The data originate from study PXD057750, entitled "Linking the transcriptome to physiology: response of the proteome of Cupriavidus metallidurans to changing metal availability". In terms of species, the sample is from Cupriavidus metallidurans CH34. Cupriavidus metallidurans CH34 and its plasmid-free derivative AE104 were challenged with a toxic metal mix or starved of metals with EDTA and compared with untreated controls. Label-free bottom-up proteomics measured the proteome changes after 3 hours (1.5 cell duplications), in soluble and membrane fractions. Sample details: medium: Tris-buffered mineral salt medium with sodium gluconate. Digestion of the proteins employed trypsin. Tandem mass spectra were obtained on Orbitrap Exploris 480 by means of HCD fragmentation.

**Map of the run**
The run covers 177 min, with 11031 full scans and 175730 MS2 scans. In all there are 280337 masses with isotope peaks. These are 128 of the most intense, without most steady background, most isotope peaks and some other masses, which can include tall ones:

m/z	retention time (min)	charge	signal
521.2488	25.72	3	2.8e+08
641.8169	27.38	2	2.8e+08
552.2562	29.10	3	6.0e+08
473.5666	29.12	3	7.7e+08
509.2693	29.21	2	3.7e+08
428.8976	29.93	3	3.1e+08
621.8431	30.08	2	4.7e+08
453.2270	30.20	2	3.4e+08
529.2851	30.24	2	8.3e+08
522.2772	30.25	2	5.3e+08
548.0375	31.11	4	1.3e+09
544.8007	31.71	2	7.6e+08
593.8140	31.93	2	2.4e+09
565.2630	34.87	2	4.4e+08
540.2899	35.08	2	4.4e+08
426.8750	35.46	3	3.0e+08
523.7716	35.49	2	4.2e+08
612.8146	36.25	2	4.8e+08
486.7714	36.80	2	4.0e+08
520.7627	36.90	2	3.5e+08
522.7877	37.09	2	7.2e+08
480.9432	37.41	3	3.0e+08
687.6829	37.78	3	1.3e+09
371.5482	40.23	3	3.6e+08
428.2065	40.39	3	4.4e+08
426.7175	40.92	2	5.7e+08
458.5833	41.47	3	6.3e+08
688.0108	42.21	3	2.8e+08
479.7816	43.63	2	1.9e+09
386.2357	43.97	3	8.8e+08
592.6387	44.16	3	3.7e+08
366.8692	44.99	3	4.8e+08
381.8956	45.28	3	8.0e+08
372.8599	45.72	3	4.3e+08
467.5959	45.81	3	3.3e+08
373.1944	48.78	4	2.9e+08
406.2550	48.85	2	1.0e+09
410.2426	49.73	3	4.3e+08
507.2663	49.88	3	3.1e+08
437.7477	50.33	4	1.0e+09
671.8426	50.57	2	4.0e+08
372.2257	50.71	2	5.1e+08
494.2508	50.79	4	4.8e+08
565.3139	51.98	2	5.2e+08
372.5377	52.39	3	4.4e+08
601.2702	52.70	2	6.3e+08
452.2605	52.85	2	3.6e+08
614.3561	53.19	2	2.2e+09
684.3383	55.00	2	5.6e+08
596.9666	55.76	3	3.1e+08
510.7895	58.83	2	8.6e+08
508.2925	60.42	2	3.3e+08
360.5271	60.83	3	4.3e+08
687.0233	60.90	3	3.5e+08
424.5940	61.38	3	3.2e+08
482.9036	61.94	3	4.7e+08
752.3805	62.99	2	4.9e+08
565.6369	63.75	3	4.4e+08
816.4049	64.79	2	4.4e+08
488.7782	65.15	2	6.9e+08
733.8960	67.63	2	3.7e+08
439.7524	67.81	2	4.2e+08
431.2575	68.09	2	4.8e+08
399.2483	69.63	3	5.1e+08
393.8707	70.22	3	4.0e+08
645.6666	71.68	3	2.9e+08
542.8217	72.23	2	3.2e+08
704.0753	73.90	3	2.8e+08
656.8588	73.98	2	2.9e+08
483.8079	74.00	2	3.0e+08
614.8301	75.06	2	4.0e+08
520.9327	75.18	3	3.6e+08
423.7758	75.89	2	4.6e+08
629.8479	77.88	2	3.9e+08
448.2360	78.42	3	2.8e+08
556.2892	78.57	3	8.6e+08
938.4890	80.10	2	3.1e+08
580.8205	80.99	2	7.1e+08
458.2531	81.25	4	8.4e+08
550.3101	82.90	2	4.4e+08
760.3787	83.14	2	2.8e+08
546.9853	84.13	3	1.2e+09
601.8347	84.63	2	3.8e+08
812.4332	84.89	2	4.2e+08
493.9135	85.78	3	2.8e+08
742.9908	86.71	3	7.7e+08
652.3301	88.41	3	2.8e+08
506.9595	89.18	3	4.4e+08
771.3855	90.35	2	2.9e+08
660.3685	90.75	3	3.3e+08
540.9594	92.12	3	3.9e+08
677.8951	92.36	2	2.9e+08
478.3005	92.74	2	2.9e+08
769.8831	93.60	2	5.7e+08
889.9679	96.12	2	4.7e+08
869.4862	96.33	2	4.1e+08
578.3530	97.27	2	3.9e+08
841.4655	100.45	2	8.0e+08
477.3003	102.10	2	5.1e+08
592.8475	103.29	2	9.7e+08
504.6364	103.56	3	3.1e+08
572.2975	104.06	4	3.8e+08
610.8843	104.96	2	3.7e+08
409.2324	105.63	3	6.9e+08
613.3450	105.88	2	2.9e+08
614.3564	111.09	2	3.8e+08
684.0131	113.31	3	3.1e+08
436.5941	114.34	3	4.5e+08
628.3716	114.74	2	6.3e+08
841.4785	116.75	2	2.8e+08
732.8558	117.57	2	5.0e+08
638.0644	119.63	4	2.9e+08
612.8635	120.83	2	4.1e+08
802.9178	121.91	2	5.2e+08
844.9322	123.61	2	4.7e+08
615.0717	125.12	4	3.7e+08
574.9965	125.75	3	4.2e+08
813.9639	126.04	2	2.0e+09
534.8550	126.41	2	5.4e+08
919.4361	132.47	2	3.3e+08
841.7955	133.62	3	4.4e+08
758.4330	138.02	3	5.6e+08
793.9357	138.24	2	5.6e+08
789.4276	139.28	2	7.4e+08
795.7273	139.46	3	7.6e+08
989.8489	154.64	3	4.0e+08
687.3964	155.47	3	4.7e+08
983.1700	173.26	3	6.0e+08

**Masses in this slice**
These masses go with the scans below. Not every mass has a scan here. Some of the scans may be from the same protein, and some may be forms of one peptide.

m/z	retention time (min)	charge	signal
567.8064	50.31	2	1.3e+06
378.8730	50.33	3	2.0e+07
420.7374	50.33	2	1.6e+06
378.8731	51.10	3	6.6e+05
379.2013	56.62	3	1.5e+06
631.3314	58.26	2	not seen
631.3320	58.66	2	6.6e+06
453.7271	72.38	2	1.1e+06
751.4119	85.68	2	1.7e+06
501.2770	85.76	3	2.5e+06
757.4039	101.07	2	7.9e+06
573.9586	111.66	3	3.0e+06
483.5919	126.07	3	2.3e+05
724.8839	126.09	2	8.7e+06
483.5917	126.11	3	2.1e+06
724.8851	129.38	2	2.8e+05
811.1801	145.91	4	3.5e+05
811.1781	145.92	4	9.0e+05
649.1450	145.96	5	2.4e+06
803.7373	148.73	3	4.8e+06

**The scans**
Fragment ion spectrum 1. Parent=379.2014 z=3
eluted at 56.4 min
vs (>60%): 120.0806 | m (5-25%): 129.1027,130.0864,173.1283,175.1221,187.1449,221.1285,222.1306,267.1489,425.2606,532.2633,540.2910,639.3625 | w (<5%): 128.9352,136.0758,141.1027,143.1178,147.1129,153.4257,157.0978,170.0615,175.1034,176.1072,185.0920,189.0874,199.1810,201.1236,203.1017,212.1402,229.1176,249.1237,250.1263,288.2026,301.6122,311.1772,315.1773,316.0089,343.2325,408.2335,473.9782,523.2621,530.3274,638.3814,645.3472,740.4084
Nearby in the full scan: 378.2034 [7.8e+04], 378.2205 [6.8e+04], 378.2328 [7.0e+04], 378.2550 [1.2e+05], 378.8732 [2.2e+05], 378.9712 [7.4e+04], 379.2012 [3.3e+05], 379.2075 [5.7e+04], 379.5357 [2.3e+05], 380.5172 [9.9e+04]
Ions assigned: y_1 +R 175.1221; y_2 +L 288.2026; y_3 +H 425.2606; y_4 +N[+0.9840] 540.2910; y_5 +V 639.3625; y_6 +T 740.4084; y_3-NH3 408.2335; y_4-NH3 523.2621; a_2 267.1489; int. TV-CO 173.1283; int. TT-H2O 185.0920; int. TV 201.1236; int. TT 203.1017; int. FT-CO 221.1285; int. FT 249.1237; immonium F 120.0806
Proposed peptides:
* FFTTVN[+0.9840]HLR [99%]
From: Probable GTP-binding protein EngB (engB, Q1LI69)

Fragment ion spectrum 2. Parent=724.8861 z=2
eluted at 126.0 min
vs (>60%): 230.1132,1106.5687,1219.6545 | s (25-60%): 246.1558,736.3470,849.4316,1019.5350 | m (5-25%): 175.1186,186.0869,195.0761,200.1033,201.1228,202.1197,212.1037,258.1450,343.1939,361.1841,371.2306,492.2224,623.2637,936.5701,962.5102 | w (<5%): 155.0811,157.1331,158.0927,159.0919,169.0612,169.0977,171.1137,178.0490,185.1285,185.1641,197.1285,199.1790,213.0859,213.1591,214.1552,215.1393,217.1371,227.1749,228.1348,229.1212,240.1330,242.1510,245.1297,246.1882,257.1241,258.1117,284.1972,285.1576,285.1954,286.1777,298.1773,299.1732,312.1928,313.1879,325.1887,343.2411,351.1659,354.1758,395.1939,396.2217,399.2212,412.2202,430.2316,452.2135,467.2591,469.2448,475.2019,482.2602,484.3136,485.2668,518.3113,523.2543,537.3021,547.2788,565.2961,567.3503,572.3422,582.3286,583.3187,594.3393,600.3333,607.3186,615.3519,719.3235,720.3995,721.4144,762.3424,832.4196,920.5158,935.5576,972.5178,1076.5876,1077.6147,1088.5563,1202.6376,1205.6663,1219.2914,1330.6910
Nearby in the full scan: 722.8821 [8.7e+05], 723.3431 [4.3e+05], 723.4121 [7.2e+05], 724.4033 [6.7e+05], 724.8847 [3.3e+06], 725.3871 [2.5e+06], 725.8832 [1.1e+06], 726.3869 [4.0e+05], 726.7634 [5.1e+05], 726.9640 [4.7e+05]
Ions assigned: y_1 +R 175.1186; y_2 +A 246.1558; y_3 +D 361.1841; y_4 +M 492.2224; y_5 +M 623.2637; y_6 +L 736.3470; y_7 +I 849.4316; y_8 +L 962.5102; y_9 +G 1019.5350; y_10 +S 1106.5687; y_11 +L 1219.6545; b_2 +TQ 230.1132; b_3 +L 343.1939; b_4 +S 430.2316; b_6 +GL 600.3333; y_1-NH3 158.0927; y_6-NH3 719.3235; y_10-H2O 1088.5563; y_12-NH3 1330.6910; b_2-H2O 212.1037; b_2-NH3 213.0859; b_3-H2O 325.1887; b_4-H2O 412.2202; b_5-H2O 469.2448; b_6-H2O 582.3286; a_2 202.1197; a_6 572.3422; int. GL 171.1137; int. LI-CO 199.1790; int. LS 201.1228; int. QL-CO 214.1552; int. LM-CO 217.1371; int. LI 227.1749; int. LSG-H2O 240.1330; int. QL 242.1510; int. LM 245.1297; int. LSG 258.1450; int. GLI 284.1972; int. LSGL 371.2306
Proposed peptides:
* TQLSGLILMMDAR [99%]
From: Probable GTP-binding protein EngB (engB, Q1LI69)

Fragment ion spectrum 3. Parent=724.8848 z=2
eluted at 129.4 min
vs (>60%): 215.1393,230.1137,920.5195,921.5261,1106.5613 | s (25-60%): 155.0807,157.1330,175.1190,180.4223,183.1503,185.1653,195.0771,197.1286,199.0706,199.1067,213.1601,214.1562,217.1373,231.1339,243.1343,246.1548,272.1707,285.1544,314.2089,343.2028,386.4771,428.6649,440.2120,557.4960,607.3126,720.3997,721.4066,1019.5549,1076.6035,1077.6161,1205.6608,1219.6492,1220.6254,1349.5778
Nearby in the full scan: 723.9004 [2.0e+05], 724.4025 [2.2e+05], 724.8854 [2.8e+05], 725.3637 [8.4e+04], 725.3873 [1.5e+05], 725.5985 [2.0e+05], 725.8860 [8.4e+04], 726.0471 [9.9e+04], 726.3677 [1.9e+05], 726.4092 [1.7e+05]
The same precursor as scan 2, but 3 min later. The peaks in common include scan 2's b_2, b_3, y_1, y_2, y_9, y_10 and y_11.
Ions assigned: y_1 +R 175.1190; y_2 +A 246.1548; y_9 1019.5549; y_10 +S 1106.5613; y_11 +L 1219.6492; b_2 +TQ 230.1137; b_3 +L 343.2028
Proposed peptides:
* TQLSGLILMMDAR [90%]
From: Probable GTP-binding protein EngB (engB, Q1LI69)

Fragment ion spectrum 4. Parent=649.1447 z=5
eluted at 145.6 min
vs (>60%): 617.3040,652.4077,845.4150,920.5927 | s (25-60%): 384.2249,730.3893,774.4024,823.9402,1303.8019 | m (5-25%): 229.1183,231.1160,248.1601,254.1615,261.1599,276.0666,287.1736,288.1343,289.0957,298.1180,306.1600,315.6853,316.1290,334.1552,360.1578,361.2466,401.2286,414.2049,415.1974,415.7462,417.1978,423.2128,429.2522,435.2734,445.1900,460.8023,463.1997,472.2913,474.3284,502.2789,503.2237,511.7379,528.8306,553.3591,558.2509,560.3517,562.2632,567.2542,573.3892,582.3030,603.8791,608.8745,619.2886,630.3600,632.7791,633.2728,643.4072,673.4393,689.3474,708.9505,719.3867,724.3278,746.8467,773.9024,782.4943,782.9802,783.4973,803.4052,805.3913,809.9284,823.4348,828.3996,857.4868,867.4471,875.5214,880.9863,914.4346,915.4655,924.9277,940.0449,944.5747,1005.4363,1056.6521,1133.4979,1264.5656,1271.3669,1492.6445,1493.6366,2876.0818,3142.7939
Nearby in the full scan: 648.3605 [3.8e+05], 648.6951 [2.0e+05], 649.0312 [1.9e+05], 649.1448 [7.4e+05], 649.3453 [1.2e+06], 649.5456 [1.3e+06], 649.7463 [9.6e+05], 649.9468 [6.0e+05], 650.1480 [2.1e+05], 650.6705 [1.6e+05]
Ions assigned: y_2 +TK 248.1601; y_3 +L 361.2466; y_4 +L 474.3284; y_5 +V 573.3892; y_8 +PIH 920.5927; y_8²⁺ 460.8023; y_10²⁺ +GK 553.3591; y_11²⁺ +T 603.8791; y_12 +P 1303.8019; y_12²⁺ 652.4077; y_12³⁺ 435.2734; y_13²⁺ +L 708.9505; y_14²⁺ +F 782.4943; y_15²⁺ +W 875.5214; y_16²⁺ +E 940.0449; b_2 +RP 254.1615; b_3 +F 401.2286; b_4 +T 502.2789; b_5 +D 617.3040; b_6 +L 730.3893; b_7 +D 845.4150; b_7²⁺ 423.2128; b_8 +C[+57.0215] 1005.4363; b_8²⁺ 503.2237; b_9 +Q 1133.4979; b_9²⁺ 567.2542; b_10 +M 1264.5656; b_10²⁺ 632.7791; b_12 +VE 1492.6445; y_12-H2O²⁺ 643.4072; b_7-NH3 828.3996; b_7-H2O²⁺ 414.2049; b_9-H2O²⁺ 558.2509; int. DL 229.1183; int. MV 231.1160; int. FL 261.1599; int. DC[+57.0215] 276.0666; int. TGK 287.1736; int. EW-CO 288.1343; int. C[+57.0215]Q 289.0957; int. EW-H2O 298.1180; int. WF-CO 306.1600; int. EW 316.1290; int. WF 334.1552; int. MVE 360.1578; int. PTGK 384.2249; int. VEW 415.1974; int. TDLD 445.1900; int. EWF 463.1997; int. PIHVL 560.3517; int. VEWF 562.2632; int. PIHVLL 673.4393; b_12 iso1 1493.6366
Proposed peptides:
* RPFTDLDC[+57.0215]QMVEWFLPTGKPIHVLLTK [99%]
From: Probable GTP-binding protein EngB (engB, Q1LI69)

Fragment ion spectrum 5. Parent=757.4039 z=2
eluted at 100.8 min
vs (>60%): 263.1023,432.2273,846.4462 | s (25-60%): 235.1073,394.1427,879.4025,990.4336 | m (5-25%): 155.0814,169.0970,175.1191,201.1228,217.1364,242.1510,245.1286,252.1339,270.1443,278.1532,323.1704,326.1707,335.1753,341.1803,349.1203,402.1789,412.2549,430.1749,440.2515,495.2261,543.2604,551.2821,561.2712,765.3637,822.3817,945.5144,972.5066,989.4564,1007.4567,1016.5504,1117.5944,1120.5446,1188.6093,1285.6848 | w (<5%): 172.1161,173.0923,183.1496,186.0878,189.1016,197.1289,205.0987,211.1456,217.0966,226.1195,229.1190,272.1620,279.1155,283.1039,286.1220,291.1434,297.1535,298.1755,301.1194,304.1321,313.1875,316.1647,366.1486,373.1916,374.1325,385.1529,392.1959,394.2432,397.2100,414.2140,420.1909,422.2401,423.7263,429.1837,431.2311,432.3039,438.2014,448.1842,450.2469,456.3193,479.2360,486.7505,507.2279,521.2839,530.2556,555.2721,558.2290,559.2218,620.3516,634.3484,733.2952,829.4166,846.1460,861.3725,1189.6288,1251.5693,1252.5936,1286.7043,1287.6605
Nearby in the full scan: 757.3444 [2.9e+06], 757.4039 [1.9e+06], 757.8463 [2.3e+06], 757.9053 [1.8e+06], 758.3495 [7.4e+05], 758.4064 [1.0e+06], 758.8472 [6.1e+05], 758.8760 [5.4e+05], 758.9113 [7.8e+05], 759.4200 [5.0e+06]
Ions assigned: y_1 +R 175.1191; y_4 +FAG 450.2469; y_5 +A 521.2839; y_6 +V 620.3516; y_8 +PE 846.4462; y_8²⁺ 423.7263; y_9 +V 945.5144; y_10 +A 1016.5504; y_11 +T 1117.5944; y_13 +PA 1285.6848; b_2 +DL 229.1190; b_3 +P 326.1707; b_4 +A 397.2100; y_8-NH3 829.4166; y_13-H2O²⁺ 634.3484; b_6-H2O 551.2821; a_2 201.1228; a_3 298.1755; int. PAT-H2O 252.1339; int. PAT 270.1443; int. TAV 272.1620; int. PATA 341.1803; int. PATAV 440.2515
Proposed peptides:
* DLPATAVPEVAFAGR [99%]
From: Probable GTP-binding protein EngB (engB, Q1LI69)

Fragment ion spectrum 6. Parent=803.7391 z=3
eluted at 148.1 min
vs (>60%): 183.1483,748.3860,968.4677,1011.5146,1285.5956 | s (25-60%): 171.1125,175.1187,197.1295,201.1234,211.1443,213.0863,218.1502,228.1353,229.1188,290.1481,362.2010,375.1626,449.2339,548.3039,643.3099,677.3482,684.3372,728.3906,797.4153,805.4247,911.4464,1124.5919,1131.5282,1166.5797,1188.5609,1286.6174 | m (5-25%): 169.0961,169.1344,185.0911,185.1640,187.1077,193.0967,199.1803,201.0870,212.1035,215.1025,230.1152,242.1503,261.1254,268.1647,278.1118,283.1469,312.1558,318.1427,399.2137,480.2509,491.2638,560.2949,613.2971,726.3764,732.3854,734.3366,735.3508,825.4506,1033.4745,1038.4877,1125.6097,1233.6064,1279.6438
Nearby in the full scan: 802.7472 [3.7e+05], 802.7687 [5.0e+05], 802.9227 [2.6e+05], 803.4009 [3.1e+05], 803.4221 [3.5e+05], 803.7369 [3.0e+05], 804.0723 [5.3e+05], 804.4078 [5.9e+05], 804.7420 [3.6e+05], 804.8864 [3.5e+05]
Ions assigned: y_2 +AK 218.1502; y_4 +GS 362.2010; y_5 +S 449.2339; y_6 +V 548.3039; y_7 +E 677.3482; y_8 +A 748.3860; y_9 +Y 911.4464; y_10 +G 968.4677; y_11 +Y 1131.5282; y_12 +G 1188.5609; y_13 +P 1285.5956; y_13²⁺ 643.3099; b_2 +AP 169.0961; b_5 +DPV 480.2509; b_7 +GF 684.3372; b_8 +L 797.4153; b_10 +VD 1011.5146; b_11 +L 1124.5919; y_2-NH3 201.1234; int. PV-CO 169.1344; int. LP-CO 183.1483; int. PD-CO 185.0911; int. VS 187.1077; int. PV 197.1295; int. AE 201.0870; int. LP 211.1443; int. PD 213.0863; int. VD 215.1025; int. DL 229.1188; int. LPG 268.1647; int. GYG 278.1118; int. DPV 312.1558; int. PGY 318.1427; int. PDPVGF 613.2971
Proposed peptides:
* APDPVGFLVDLPGYGYAEVSGSAK [99%]
From: Probable GTP-binding protein EngB (engB, Q1LI69)

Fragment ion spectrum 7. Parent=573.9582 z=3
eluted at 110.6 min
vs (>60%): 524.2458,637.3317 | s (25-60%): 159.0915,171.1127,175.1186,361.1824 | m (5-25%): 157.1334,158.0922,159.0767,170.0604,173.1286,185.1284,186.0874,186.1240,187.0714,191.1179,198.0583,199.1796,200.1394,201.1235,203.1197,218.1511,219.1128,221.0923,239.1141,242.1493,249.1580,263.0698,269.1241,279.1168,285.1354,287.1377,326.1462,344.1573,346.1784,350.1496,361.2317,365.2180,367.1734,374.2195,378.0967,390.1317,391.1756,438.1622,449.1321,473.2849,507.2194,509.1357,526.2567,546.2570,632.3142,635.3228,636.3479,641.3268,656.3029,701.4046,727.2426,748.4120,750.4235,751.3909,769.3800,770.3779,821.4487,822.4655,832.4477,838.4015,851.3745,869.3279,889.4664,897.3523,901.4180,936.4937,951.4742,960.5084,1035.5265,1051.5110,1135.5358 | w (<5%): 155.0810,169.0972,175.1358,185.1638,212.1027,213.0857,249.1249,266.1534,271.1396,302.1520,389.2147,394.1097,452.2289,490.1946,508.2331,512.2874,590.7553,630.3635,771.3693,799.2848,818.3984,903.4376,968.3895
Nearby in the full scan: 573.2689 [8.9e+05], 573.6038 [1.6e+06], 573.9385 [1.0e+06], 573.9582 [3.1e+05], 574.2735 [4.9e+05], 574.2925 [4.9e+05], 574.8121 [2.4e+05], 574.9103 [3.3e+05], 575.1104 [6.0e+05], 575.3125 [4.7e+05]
Ions assigned: y_1 +R 175.1186; y_3 +QA 374.2195; y_4 +V 473.2849; y_5 +Y 636.3479; y_7 +SD 838.4015; y_8 +L 951.4742; b_2 +FH 285.1354; b_5 +WQG 656.3029; b_6 +L 769.3800; y_1-NH3 158.0922; immonium W 159.0915
Proposed peptides:
* FHWQGLLSDYVQAR [99%]
From: Probable GTP-binding protein EngB (engB, Q1LI69)
Another precursor seems to contribute: AVAFM[+15.9949]MDDALLYGER, charge 3, m/z 573.27; its peaks: b_2 171.1127; b_3 242.1493; y_3 361.1824; y_4 524.2458; y_5 637.3317; y_7 821.4487; b_8 897.3523; b_9 968.3895; y_9 1051.5110

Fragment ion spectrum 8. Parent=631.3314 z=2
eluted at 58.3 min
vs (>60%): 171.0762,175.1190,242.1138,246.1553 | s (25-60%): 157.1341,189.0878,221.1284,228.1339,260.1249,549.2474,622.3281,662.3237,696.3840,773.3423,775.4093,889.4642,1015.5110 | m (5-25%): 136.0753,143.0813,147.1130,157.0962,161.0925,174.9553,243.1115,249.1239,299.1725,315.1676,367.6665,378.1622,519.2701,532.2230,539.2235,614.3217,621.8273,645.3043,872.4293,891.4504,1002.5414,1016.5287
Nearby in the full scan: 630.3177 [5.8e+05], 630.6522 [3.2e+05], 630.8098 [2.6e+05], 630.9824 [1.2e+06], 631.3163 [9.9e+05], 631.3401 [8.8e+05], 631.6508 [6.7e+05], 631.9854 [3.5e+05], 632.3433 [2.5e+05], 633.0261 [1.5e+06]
Ions assigned: y_1 +K 147.1130; y_4 +C[+57.0215]NQ 549.2474; y_5 +L 662.3237; y_6 +I 775.4093; y_7 +N 889.4642; y_8 +I 1002.5414; b_2 +ST 189.0878; b_3 +A 260.1249; y_4-NH3 532.2230; y_5-NH3 645.3043; y_7-NH3 872.4293; b_2-H2O 171.0762; b_3-H2O 242.1138; a_2 161.0925; parent-H2O²⁺ 622.3281; int. IN 228.1339; int. NQ 243.1115; int. AIN 299.1725
Proposed peptides:
* STAINILC[+57.0215]NQK [99%]
From: Probable GTP-binding protein EngB (engB, Q1LI69)

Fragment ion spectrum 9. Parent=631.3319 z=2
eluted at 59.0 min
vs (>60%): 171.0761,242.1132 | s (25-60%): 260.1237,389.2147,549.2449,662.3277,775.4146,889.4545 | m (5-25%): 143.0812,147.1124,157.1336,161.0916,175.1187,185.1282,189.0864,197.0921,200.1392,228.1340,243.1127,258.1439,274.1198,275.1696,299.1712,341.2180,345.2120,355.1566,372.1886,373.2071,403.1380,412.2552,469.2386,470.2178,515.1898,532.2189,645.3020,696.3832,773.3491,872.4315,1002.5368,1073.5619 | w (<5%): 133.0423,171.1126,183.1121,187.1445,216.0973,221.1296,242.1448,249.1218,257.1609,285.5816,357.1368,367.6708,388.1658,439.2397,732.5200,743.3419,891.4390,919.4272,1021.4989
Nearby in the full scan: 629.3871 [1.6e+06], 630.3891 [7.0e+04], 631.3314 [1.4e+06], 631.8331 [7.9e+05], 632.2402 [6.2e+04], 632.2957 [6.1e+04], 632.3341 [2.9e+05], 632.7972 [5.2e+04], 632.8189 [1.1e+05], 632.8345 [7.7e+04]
Same precursor as scan 8. Shared peaks include scan 8's b_2, b_3, y_1, y_4, y_5, y_6, y_7 and y_8.
Ions assigned: y_1 +K 147.1124; y_2 +Q 275.1696; y_3 +N 389.2147; y_4 +C[+57.0215] 549.2449; y_5 +L 662.3277; y_6 +I 775.4146; y_7 +N 889.4545; y_8 +I 1002.5368; b_2 +ST 189.0864; b_3 +A 260.1237; b_4 +I 373.2071; y_2-H2O 257.1609; y_2-NH3 258.1439; y_3-NH3 372.1886; y_4-NH3 532.2189; y_5-NH3 645.3020; y_7-NH3 872.4315; b_2-H2O 171.0761; b_3-H2O 242.1132; b_5-H2O 469.2386; a_2 161.0916; a_4 345.2120; int. AI-CO 157.1336; int. AI 185.1282; int. IN-CO 200.1392; int. IN 228.1340; int. LC[+57.0215] 274.1198; int. AIN 299.1712; int. INI 341.2180; int. LC[+57.0215]N 388.1658; int. C[+57.0215]NQ 403.1380; int. AINI 412.2552; immonium C(cam) 133.0423
Proposed peptides:
* STAINILC[+57.0215]NQK [99%]
From: Probable GTP-binding protein EngB (engB, Q1LI69)

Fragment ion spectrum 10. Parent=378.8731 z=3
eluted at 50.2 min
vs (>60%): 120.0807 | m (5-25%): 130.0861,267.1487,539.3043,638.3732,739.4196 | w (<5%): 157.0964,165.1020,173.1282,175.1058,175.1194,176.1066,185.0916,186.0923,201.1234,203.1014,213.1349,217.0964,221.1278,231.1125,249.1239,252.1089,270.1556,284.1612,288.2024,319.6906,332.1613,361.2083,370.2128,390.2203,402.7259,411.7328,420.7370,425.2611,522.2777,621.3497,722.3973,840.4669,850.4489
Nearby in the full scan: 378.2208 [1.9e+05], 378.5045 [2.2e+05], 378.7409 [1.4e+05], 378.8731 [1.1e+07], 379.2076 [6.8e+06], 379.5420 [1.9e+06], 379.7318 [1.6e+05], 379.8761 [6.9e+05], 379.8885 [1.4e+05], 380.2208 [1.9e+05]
Relative to scan 1, the neutral mass is about 0.98 Da lighter. The peaks in common include that scan's y_1, y_2 and y_3. Moved by the same mass: that scan's y_4 to 539.3043, y_5 to 638.3732, y_6 to 739.4196.
Ions assigned: y_1 +R 175.1194; y_2 +L 288.2024; y_3 +H 425.2611; y_3²⁺ 213.1349; y_4 +N 539.3043; y_4²⁺ 270.1556; y_5 +V 638.3732; y_5²⁺ 319.6906; y_6 +T 739.4196; y_6²⁺ 370.2128; y_7 +T 840.4669; y_7²⁺ 420.7370; y_4-NH3 522.2777; y_5-NH3 621.3497; y_6-NH3 722.3973; y_6-H2O²⁺ 361.2083; y_7-H2O²⁺ 411.7328; a_2 267.1487; int. TV-CO 173.1282; int. TT-CO 175.1058; int. TT-H2O 185.0916; int. TV 201.1234; int. TT 203.1014; int. FT-CO 221.1278; int. FT-H2O 231.1125; int. FT 249.1239; int. NH 252.1089; immonium F 120.0807
Proposed peptides:
* FFTTVNHLR [99%]
From: Probable GTP-binding protein EngB (engB, Q1LI69)

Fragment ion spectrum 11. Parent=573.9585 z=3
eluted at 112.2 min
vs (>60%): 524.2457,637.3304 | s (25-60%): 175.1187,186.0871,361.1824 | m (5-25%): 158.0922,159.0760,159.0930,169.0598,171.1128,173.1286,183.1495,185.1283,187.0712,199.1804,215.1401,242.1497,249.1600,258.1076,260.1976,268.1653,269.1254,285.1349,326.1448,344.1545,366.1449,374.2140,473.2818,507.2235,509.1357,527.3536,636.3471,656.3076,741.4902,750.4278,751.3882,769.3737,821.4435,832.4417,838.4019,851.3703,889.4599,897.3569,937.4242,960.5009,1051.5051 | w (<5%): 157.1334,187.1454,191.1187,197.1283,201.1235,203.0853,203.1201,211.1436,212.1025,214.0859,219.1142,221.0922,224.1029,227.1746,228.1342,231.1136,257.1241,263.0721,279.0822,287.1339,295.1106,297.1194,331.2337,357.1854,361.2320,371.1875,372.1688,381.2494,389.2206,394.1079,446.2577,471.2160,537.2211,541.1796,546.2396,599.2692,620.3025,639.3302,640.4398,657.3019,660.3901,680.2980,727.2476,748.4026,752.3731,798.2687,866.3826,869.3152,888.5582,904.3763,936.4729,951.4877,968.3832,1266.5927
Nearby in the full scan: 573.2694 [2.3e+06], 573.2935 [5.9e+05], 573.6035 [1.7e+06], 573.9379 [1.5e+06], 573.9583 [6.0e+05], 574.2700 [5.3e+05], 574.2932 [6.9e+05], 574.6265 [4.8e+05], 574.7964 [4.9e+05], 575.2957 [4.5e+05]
Same precursor as scan 7, but 2 min later. The peaks in common include scan 7's b_2, b_6, y_1, y_3, y_4, y_5, y_7 and y_8.
Ions assigned: y_1 +R 175.1187; y_3 +QA 374.2140; y_4 +V 473.2818; y_5 +Y 636.3471; y_7 +SD 838.4019; y_8 +L 951.4877; b_2 +FH 285.1349; b_3 +W 471.2160; b_4 +Q 599.2692; b_6 +GL 769.3737; y_1-NH3 158.0922; y_3-NH3 357.1854; immonium W 159.0930
Proposed peptides:
* FHWQGLLSDYVQAR [99%]
From: Probable GTP-binding protein EngB (engB, Q1LI69)
Another precursor seems to contribute: AVAFM[+15.9949]MDDALLYGER, charge 3, m/z 573.27; its peaks: b_2 171.1128; b_3 242.1497; y_3 361.1824; b_4 389.2206; y_4 524.2457; y_5 637.3304; y_8 936.4729; b_9 968.3832; y_9 1051.5051

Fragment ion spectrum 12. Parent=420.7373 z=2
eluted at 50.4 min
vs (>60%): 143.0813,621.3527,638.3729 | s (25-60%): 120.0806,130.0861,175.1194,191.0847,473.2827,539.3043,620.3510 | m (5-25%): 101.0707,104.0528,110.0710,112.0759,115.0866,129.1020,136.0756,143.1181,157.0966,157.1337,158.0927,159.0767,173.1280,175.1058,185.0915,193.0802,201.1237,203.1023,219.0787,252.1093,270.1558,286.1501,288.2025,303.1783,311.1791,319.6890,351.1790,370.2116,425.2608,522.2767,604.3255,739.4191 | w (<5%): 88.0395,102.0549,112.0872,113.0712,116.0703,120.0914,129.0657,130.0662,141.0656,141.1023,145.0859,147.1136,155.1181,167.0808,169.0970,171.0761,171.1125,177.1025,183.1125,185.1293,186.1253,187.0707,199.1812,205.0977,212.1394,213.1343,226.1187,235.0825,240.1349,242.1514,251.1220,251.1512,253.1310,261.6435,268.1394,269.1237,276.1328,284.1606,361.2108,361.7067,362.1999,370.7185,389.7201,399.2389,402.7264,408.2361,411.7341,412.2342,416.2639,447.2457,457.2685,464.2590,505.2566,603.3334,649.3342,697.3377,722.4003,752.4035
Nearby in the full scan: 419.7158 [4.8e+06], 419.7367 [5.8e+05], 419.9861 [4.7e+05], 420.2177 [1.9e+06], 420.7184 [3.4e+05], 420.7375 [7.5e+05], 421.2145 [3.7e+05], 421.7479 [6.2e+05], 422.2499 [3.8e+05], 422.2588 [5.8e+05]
Relative to scan 10, this peptide measures about 294.14 Da lighter. The two peak together, so the shorter may have broken off the longer in the ion source. Recurring here: that scan's y_2, y_3, y_4, y_4²⁺, y_5, y_5²⁺, y_6 and y_6²⁺.
Ions assigned: y_1 +R 175.1194; y_2 +L 288.2025; y_3 +H 425.2608; y_4 +N 539.3043; y_4²⁺ 270.1558; y_5 +V 638.3729; y_5²⁺ 319.6890; y_6 +T 739.4191; y_6²⁺ 370.2116; b_2 +TT 203.1023; y_1-NH3 158.0927; y_3-NH3 408.2361; y_4-NH3 522.2767; y_4-NH3²⁺ 261.6435; y_5-NH3²⁺ 311.1791; y_6-NH3 722.4003; y_6-H2O²⁺ 361.2108; b_2-H2O 185.0915; b_3-H2O 284.1606; b_6-NH3 649.3342; a_2 175.1058; parent-H2O²⁺ 411.7341; int. TV-CO 173.1280; int. TV-H2O 183.1125; int. TV 201.1237; int. HL 251.1512; int. NH 252.1093; int. VNH 351.1790; int. VNHL 464.2590; immonium H 110.0710; immonium R-NH3 112.0872
Proposed peptides:
* TTVNHLR [99%]
From: Probable GTP-binding protein EngB (engB, Q1LI69)

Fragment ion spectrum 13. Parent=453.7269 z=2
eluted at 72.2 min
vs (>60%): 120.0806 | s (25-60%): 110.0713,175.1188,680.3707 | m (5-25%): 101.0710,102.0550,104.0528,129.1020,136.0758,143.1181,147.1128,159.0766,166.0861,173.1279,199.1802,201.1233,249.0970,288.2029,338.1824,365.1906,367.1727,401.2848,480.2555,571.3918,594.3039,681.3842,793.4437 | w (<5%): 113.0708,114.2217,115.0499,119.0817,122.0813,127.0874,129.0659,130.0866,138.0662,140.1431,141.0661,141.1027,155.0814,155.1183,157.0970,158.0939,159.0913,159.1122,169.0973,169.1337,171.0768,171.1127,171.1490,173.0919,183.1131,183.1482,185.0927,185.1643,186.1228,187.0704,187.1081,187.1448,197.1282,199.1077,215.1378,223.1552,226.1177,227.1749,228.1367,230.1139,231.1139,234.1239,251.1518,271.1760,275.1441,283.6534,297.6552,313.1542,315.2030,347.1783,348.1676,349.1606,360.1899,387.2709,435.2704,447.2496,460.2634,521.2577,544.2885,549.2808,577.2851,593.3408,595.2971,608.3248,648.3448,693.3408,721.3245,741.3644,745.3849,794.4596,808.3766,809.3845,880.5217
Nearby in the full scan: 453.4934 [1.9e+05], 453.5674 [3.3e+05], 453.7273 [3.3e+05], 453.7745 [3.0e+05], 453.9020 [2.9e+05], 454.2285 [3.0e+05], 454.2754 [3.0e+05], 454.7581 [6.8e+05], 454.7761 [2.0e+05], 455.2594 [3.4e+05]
Ions assigned: no assignments
Proposed peptides: none found

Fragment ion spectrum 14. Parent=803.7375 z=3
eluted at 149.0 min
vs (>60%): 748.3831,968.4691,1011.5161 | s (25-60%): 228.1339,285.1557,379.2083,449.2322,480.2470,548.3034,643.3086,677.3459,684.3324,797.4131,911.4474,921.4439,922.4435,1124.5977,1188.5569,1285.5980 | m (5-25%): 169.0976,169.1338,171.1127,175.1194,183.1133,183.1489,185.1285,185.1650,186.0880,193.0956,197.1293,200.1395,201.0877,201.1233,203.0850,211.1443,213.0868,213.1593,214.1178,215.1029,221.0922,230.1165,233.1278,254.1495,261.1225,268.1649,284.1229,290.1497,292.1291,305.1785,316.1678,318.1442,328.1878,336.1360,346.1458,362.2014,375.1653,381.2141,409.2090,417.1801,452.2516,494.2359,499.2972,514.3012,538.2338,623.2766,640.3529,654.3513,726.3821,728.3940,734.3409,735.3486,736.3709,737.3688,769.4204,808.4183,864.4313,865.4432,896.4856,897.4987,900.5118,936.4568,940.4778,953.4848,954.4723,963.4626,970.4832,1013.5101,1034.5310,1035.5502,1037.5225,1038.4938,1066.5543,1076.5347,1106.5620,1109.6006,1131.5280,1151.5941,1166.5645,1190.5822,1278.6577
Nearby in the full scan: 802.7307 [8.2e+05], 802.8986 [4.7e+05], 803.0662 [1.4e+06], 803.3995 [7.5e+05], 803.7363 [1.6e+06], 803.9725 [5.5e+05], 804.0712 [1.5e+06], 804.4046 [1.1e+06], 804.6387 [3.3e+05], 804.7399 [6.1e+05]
Same precursor as scan 6. Recurring here: that scan's y_7, y_8, y_9, y_10, y_11, y_12, y_13 and y_13²⁺.
Ions assigned: y_3 +SAK 305.1785; y_4 +G 362.2014; y_5 +S 449.2322; y_6 +V 548.3034; y_7 +E 677.3459; y_8 +A 748.3831; y_9 +Y 911.4474; y_10 +G 968.4691; y_11 +Y 1131.5280; y_12 +G 1188.5569; y_13 +P 1285.5980; y_13²⁺ 643.3086; b_2 +AP 169.0976; b_3 +D 284.1229; b_5 +PV 480.2470; b_7 +GF 684.3324; b_8 +L 797.4131; b_9 +V 896.4856; b_10 +D 1011.5161; b_11 +L 1124.5977; b_13 +PG 1278.6577; y_2-H2O 200.1395; y_2-NH3 201.1233; a_5 452.2516; a_8 769.4204; int. PVG 254.1495; int. LPG 268.1649; int. GYA 292.1291; int. PGY 318.1442; int. LVD 328.1878; int. PGYG 375.1653; int. PDPV 409.2090; int. PVGFL 514.3012
Proposed peptides:
* APDPVGFLVDLPGYGYAEVSGSAK [99%]
From: Probable GTP-binding protein EngB (engB, Q1LI69)

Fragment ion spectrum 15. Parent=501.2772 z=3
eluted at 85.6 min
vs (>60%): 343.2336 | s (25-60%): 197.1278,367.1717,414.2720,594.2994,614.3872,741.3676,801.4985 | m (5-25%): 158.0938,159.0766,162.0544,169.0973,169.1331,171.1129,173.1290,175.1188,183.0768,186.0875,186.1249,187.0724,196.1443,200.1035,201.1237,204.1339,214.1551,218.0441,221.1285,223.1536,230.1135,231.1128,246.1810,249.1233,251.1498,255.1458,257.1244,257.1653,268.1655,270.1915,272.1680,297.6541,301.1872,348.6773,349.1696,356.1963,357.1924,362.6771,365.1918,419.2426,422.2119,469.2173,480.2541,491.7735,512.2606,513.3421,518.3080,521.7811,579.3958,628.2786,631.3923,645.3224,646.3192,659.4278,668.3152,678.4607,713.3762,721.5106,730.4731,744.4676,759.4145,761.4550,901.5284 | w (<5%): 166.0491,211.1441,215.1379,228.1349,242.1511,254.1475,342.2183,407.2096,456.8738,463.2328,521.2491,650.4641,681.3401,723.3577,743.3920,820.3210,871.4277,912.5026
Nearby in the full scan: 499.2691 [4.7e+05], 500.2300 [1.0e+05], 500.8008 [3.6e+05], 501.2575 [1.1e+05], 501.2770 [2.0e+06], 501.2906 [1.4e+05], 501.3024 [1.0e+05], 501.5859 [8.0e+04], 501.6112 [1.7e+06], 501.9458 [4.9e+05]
Ions assigned: y_2 +VK 246.1810; y_3 +P 343.2336; y_4 +A 414.2720; y_5 +V 513.3421; y_6 +T 614.3872; y_7 +F 761.4550; b_2 +TQ 230.1135; b_3 +H 367.1717; b_4 +I 480.2541; b_5 +N 594.2994; b_5²⁺ 297.6541; b_6 +F 741.3676; b_4-NH3 463.2328; b_6-H2O 723.3577; b_6-NH3²⁺ 362.6771; a_6 713.3762; int. VAP 268.1655; int. HIN 365.1918; int. HINF 512.2606
Proposed peptides:
* TQHINFFTVAPVK [99%]
From: Probable GTP-binding protein EngB (engB, Q1LI69)
Another precursor seems to contribute: AQGILVFPR, charge 2, m/z 500.80; its peaks: y_1 175.1188; b_2 200.1035; b_3 257.1244; y_3 419.2426; y_4 518.3080; y_5 631.3923; y_7 801.4985

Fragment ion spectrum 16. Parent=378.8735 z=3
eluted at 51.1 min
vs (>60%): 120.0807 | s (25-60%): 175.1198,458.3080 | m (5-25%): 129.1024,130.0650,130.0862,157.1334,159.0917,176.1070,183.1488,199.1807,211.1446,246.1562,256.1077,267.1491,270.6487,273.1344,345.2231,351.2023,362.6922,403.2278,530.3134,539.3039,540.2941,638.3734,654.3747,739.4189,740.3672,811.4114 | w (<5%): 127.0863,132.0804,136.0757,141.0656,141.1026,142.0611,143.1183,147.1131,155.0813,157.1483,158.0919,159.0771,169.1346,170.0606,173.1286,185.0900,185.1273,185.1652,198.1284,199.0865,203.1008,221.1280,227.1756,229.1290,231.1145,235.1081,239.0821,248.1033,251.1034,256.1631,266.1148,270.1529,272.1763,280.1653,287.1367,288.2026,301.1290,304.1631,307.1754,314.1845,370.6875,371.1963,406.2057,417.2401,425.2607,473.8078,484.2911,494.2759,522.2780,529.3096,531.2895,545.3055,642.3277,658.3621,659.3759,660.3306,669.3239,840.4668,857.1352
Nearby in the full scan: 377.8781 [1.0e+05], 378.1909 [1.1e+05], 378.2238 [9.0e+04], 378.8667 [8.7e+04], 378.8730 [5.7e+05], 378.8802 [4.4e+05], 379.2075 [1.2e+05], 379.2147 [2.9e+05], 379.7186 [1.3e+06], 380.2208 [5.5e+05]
Same precursor as scan 10. The peaks in common include scan 10's y_1, y_2, y_3, y_4, y_4²⁺, y_5, y_6 and y_7.
Ions assigned: y_1 +R 175.1198; y_2 +L 288.2026; y_3 +H 425.2607; y_4 +N 539.3039; y_4²⁺ 270.1529; y_5 +V 638.3734; y_6 +T 739.4189; y_7 +T 840.4668; y_8²⁺ +F 494.2759; y_1-NH3 158.0919; y_4-NH3 522.2780; a_2 267.1491; immonium F 120.0807
Proposed peptides:
* FFTTVNHLR [99%]
From: Probable GTP-binding protein EngB (engB, Q1LI69)

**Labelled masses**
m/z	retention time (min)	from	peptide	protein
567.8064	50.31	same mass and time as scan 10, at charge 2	FFTTVNHLR	engB
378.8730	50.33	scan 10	FFTTVNHLR	engB
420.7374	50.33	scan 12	TTVNHLR	engB
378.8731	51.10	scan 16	FFTTVNHLR	engB
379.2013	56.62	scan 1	FFTTVN[+0.9840]HLR	engB
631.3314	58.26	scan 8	STAINILC[+57.0215]NQK	engB
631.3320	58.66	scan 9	STAINILC[+57.0215]NQK	engB
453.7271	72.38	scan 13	unknown	-
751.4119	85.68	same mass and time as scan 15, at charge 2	TQHINFFTVAPVK	engB
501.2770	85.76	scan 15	TQHINFFTVAPVK	engB
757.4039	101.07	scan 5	DLPATAVPEVAFAGR	engB
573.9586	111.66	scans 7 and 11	FHWQGLLSDYVQAR	engB
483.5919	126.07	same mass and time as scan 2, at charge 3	TQLSGLILMMDAR	engB
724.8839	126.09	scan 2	TQLSGLILMMDAR	engB
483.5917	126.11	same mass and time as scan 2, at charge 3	TQLSGLILMMDAR	engB
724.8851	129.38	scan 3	TQLSGLILMMDAR	engB
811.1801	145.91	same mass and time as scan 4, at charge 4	RPFTDLDC[+57.0215]QMVEWFLPTGKPIHVLLTK	engB
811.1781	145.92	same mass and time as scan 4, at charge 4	RPFTDLDC[+57.0215]QMVEWFLPTGKPIHVLLTK	engB
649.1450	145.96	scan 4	RPFTDLDC[+57.0215]QMVEWFLPTGKPIHVLLTK	engB
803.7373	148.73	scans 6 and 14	APDPVGFLVDLPGYGYAEVSGSAK	engB

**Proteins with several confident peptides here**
- Scans 1, 2, 3, 4, 5, 6, 7, 8, 9, 10, 11, 12, 14, 15 and 16: 9 peptides of Probable GTP-binding protein EngB (engB, Q1LI69). These scans cover residues 9-32, 38-48 and 60-150 of its 227 residues.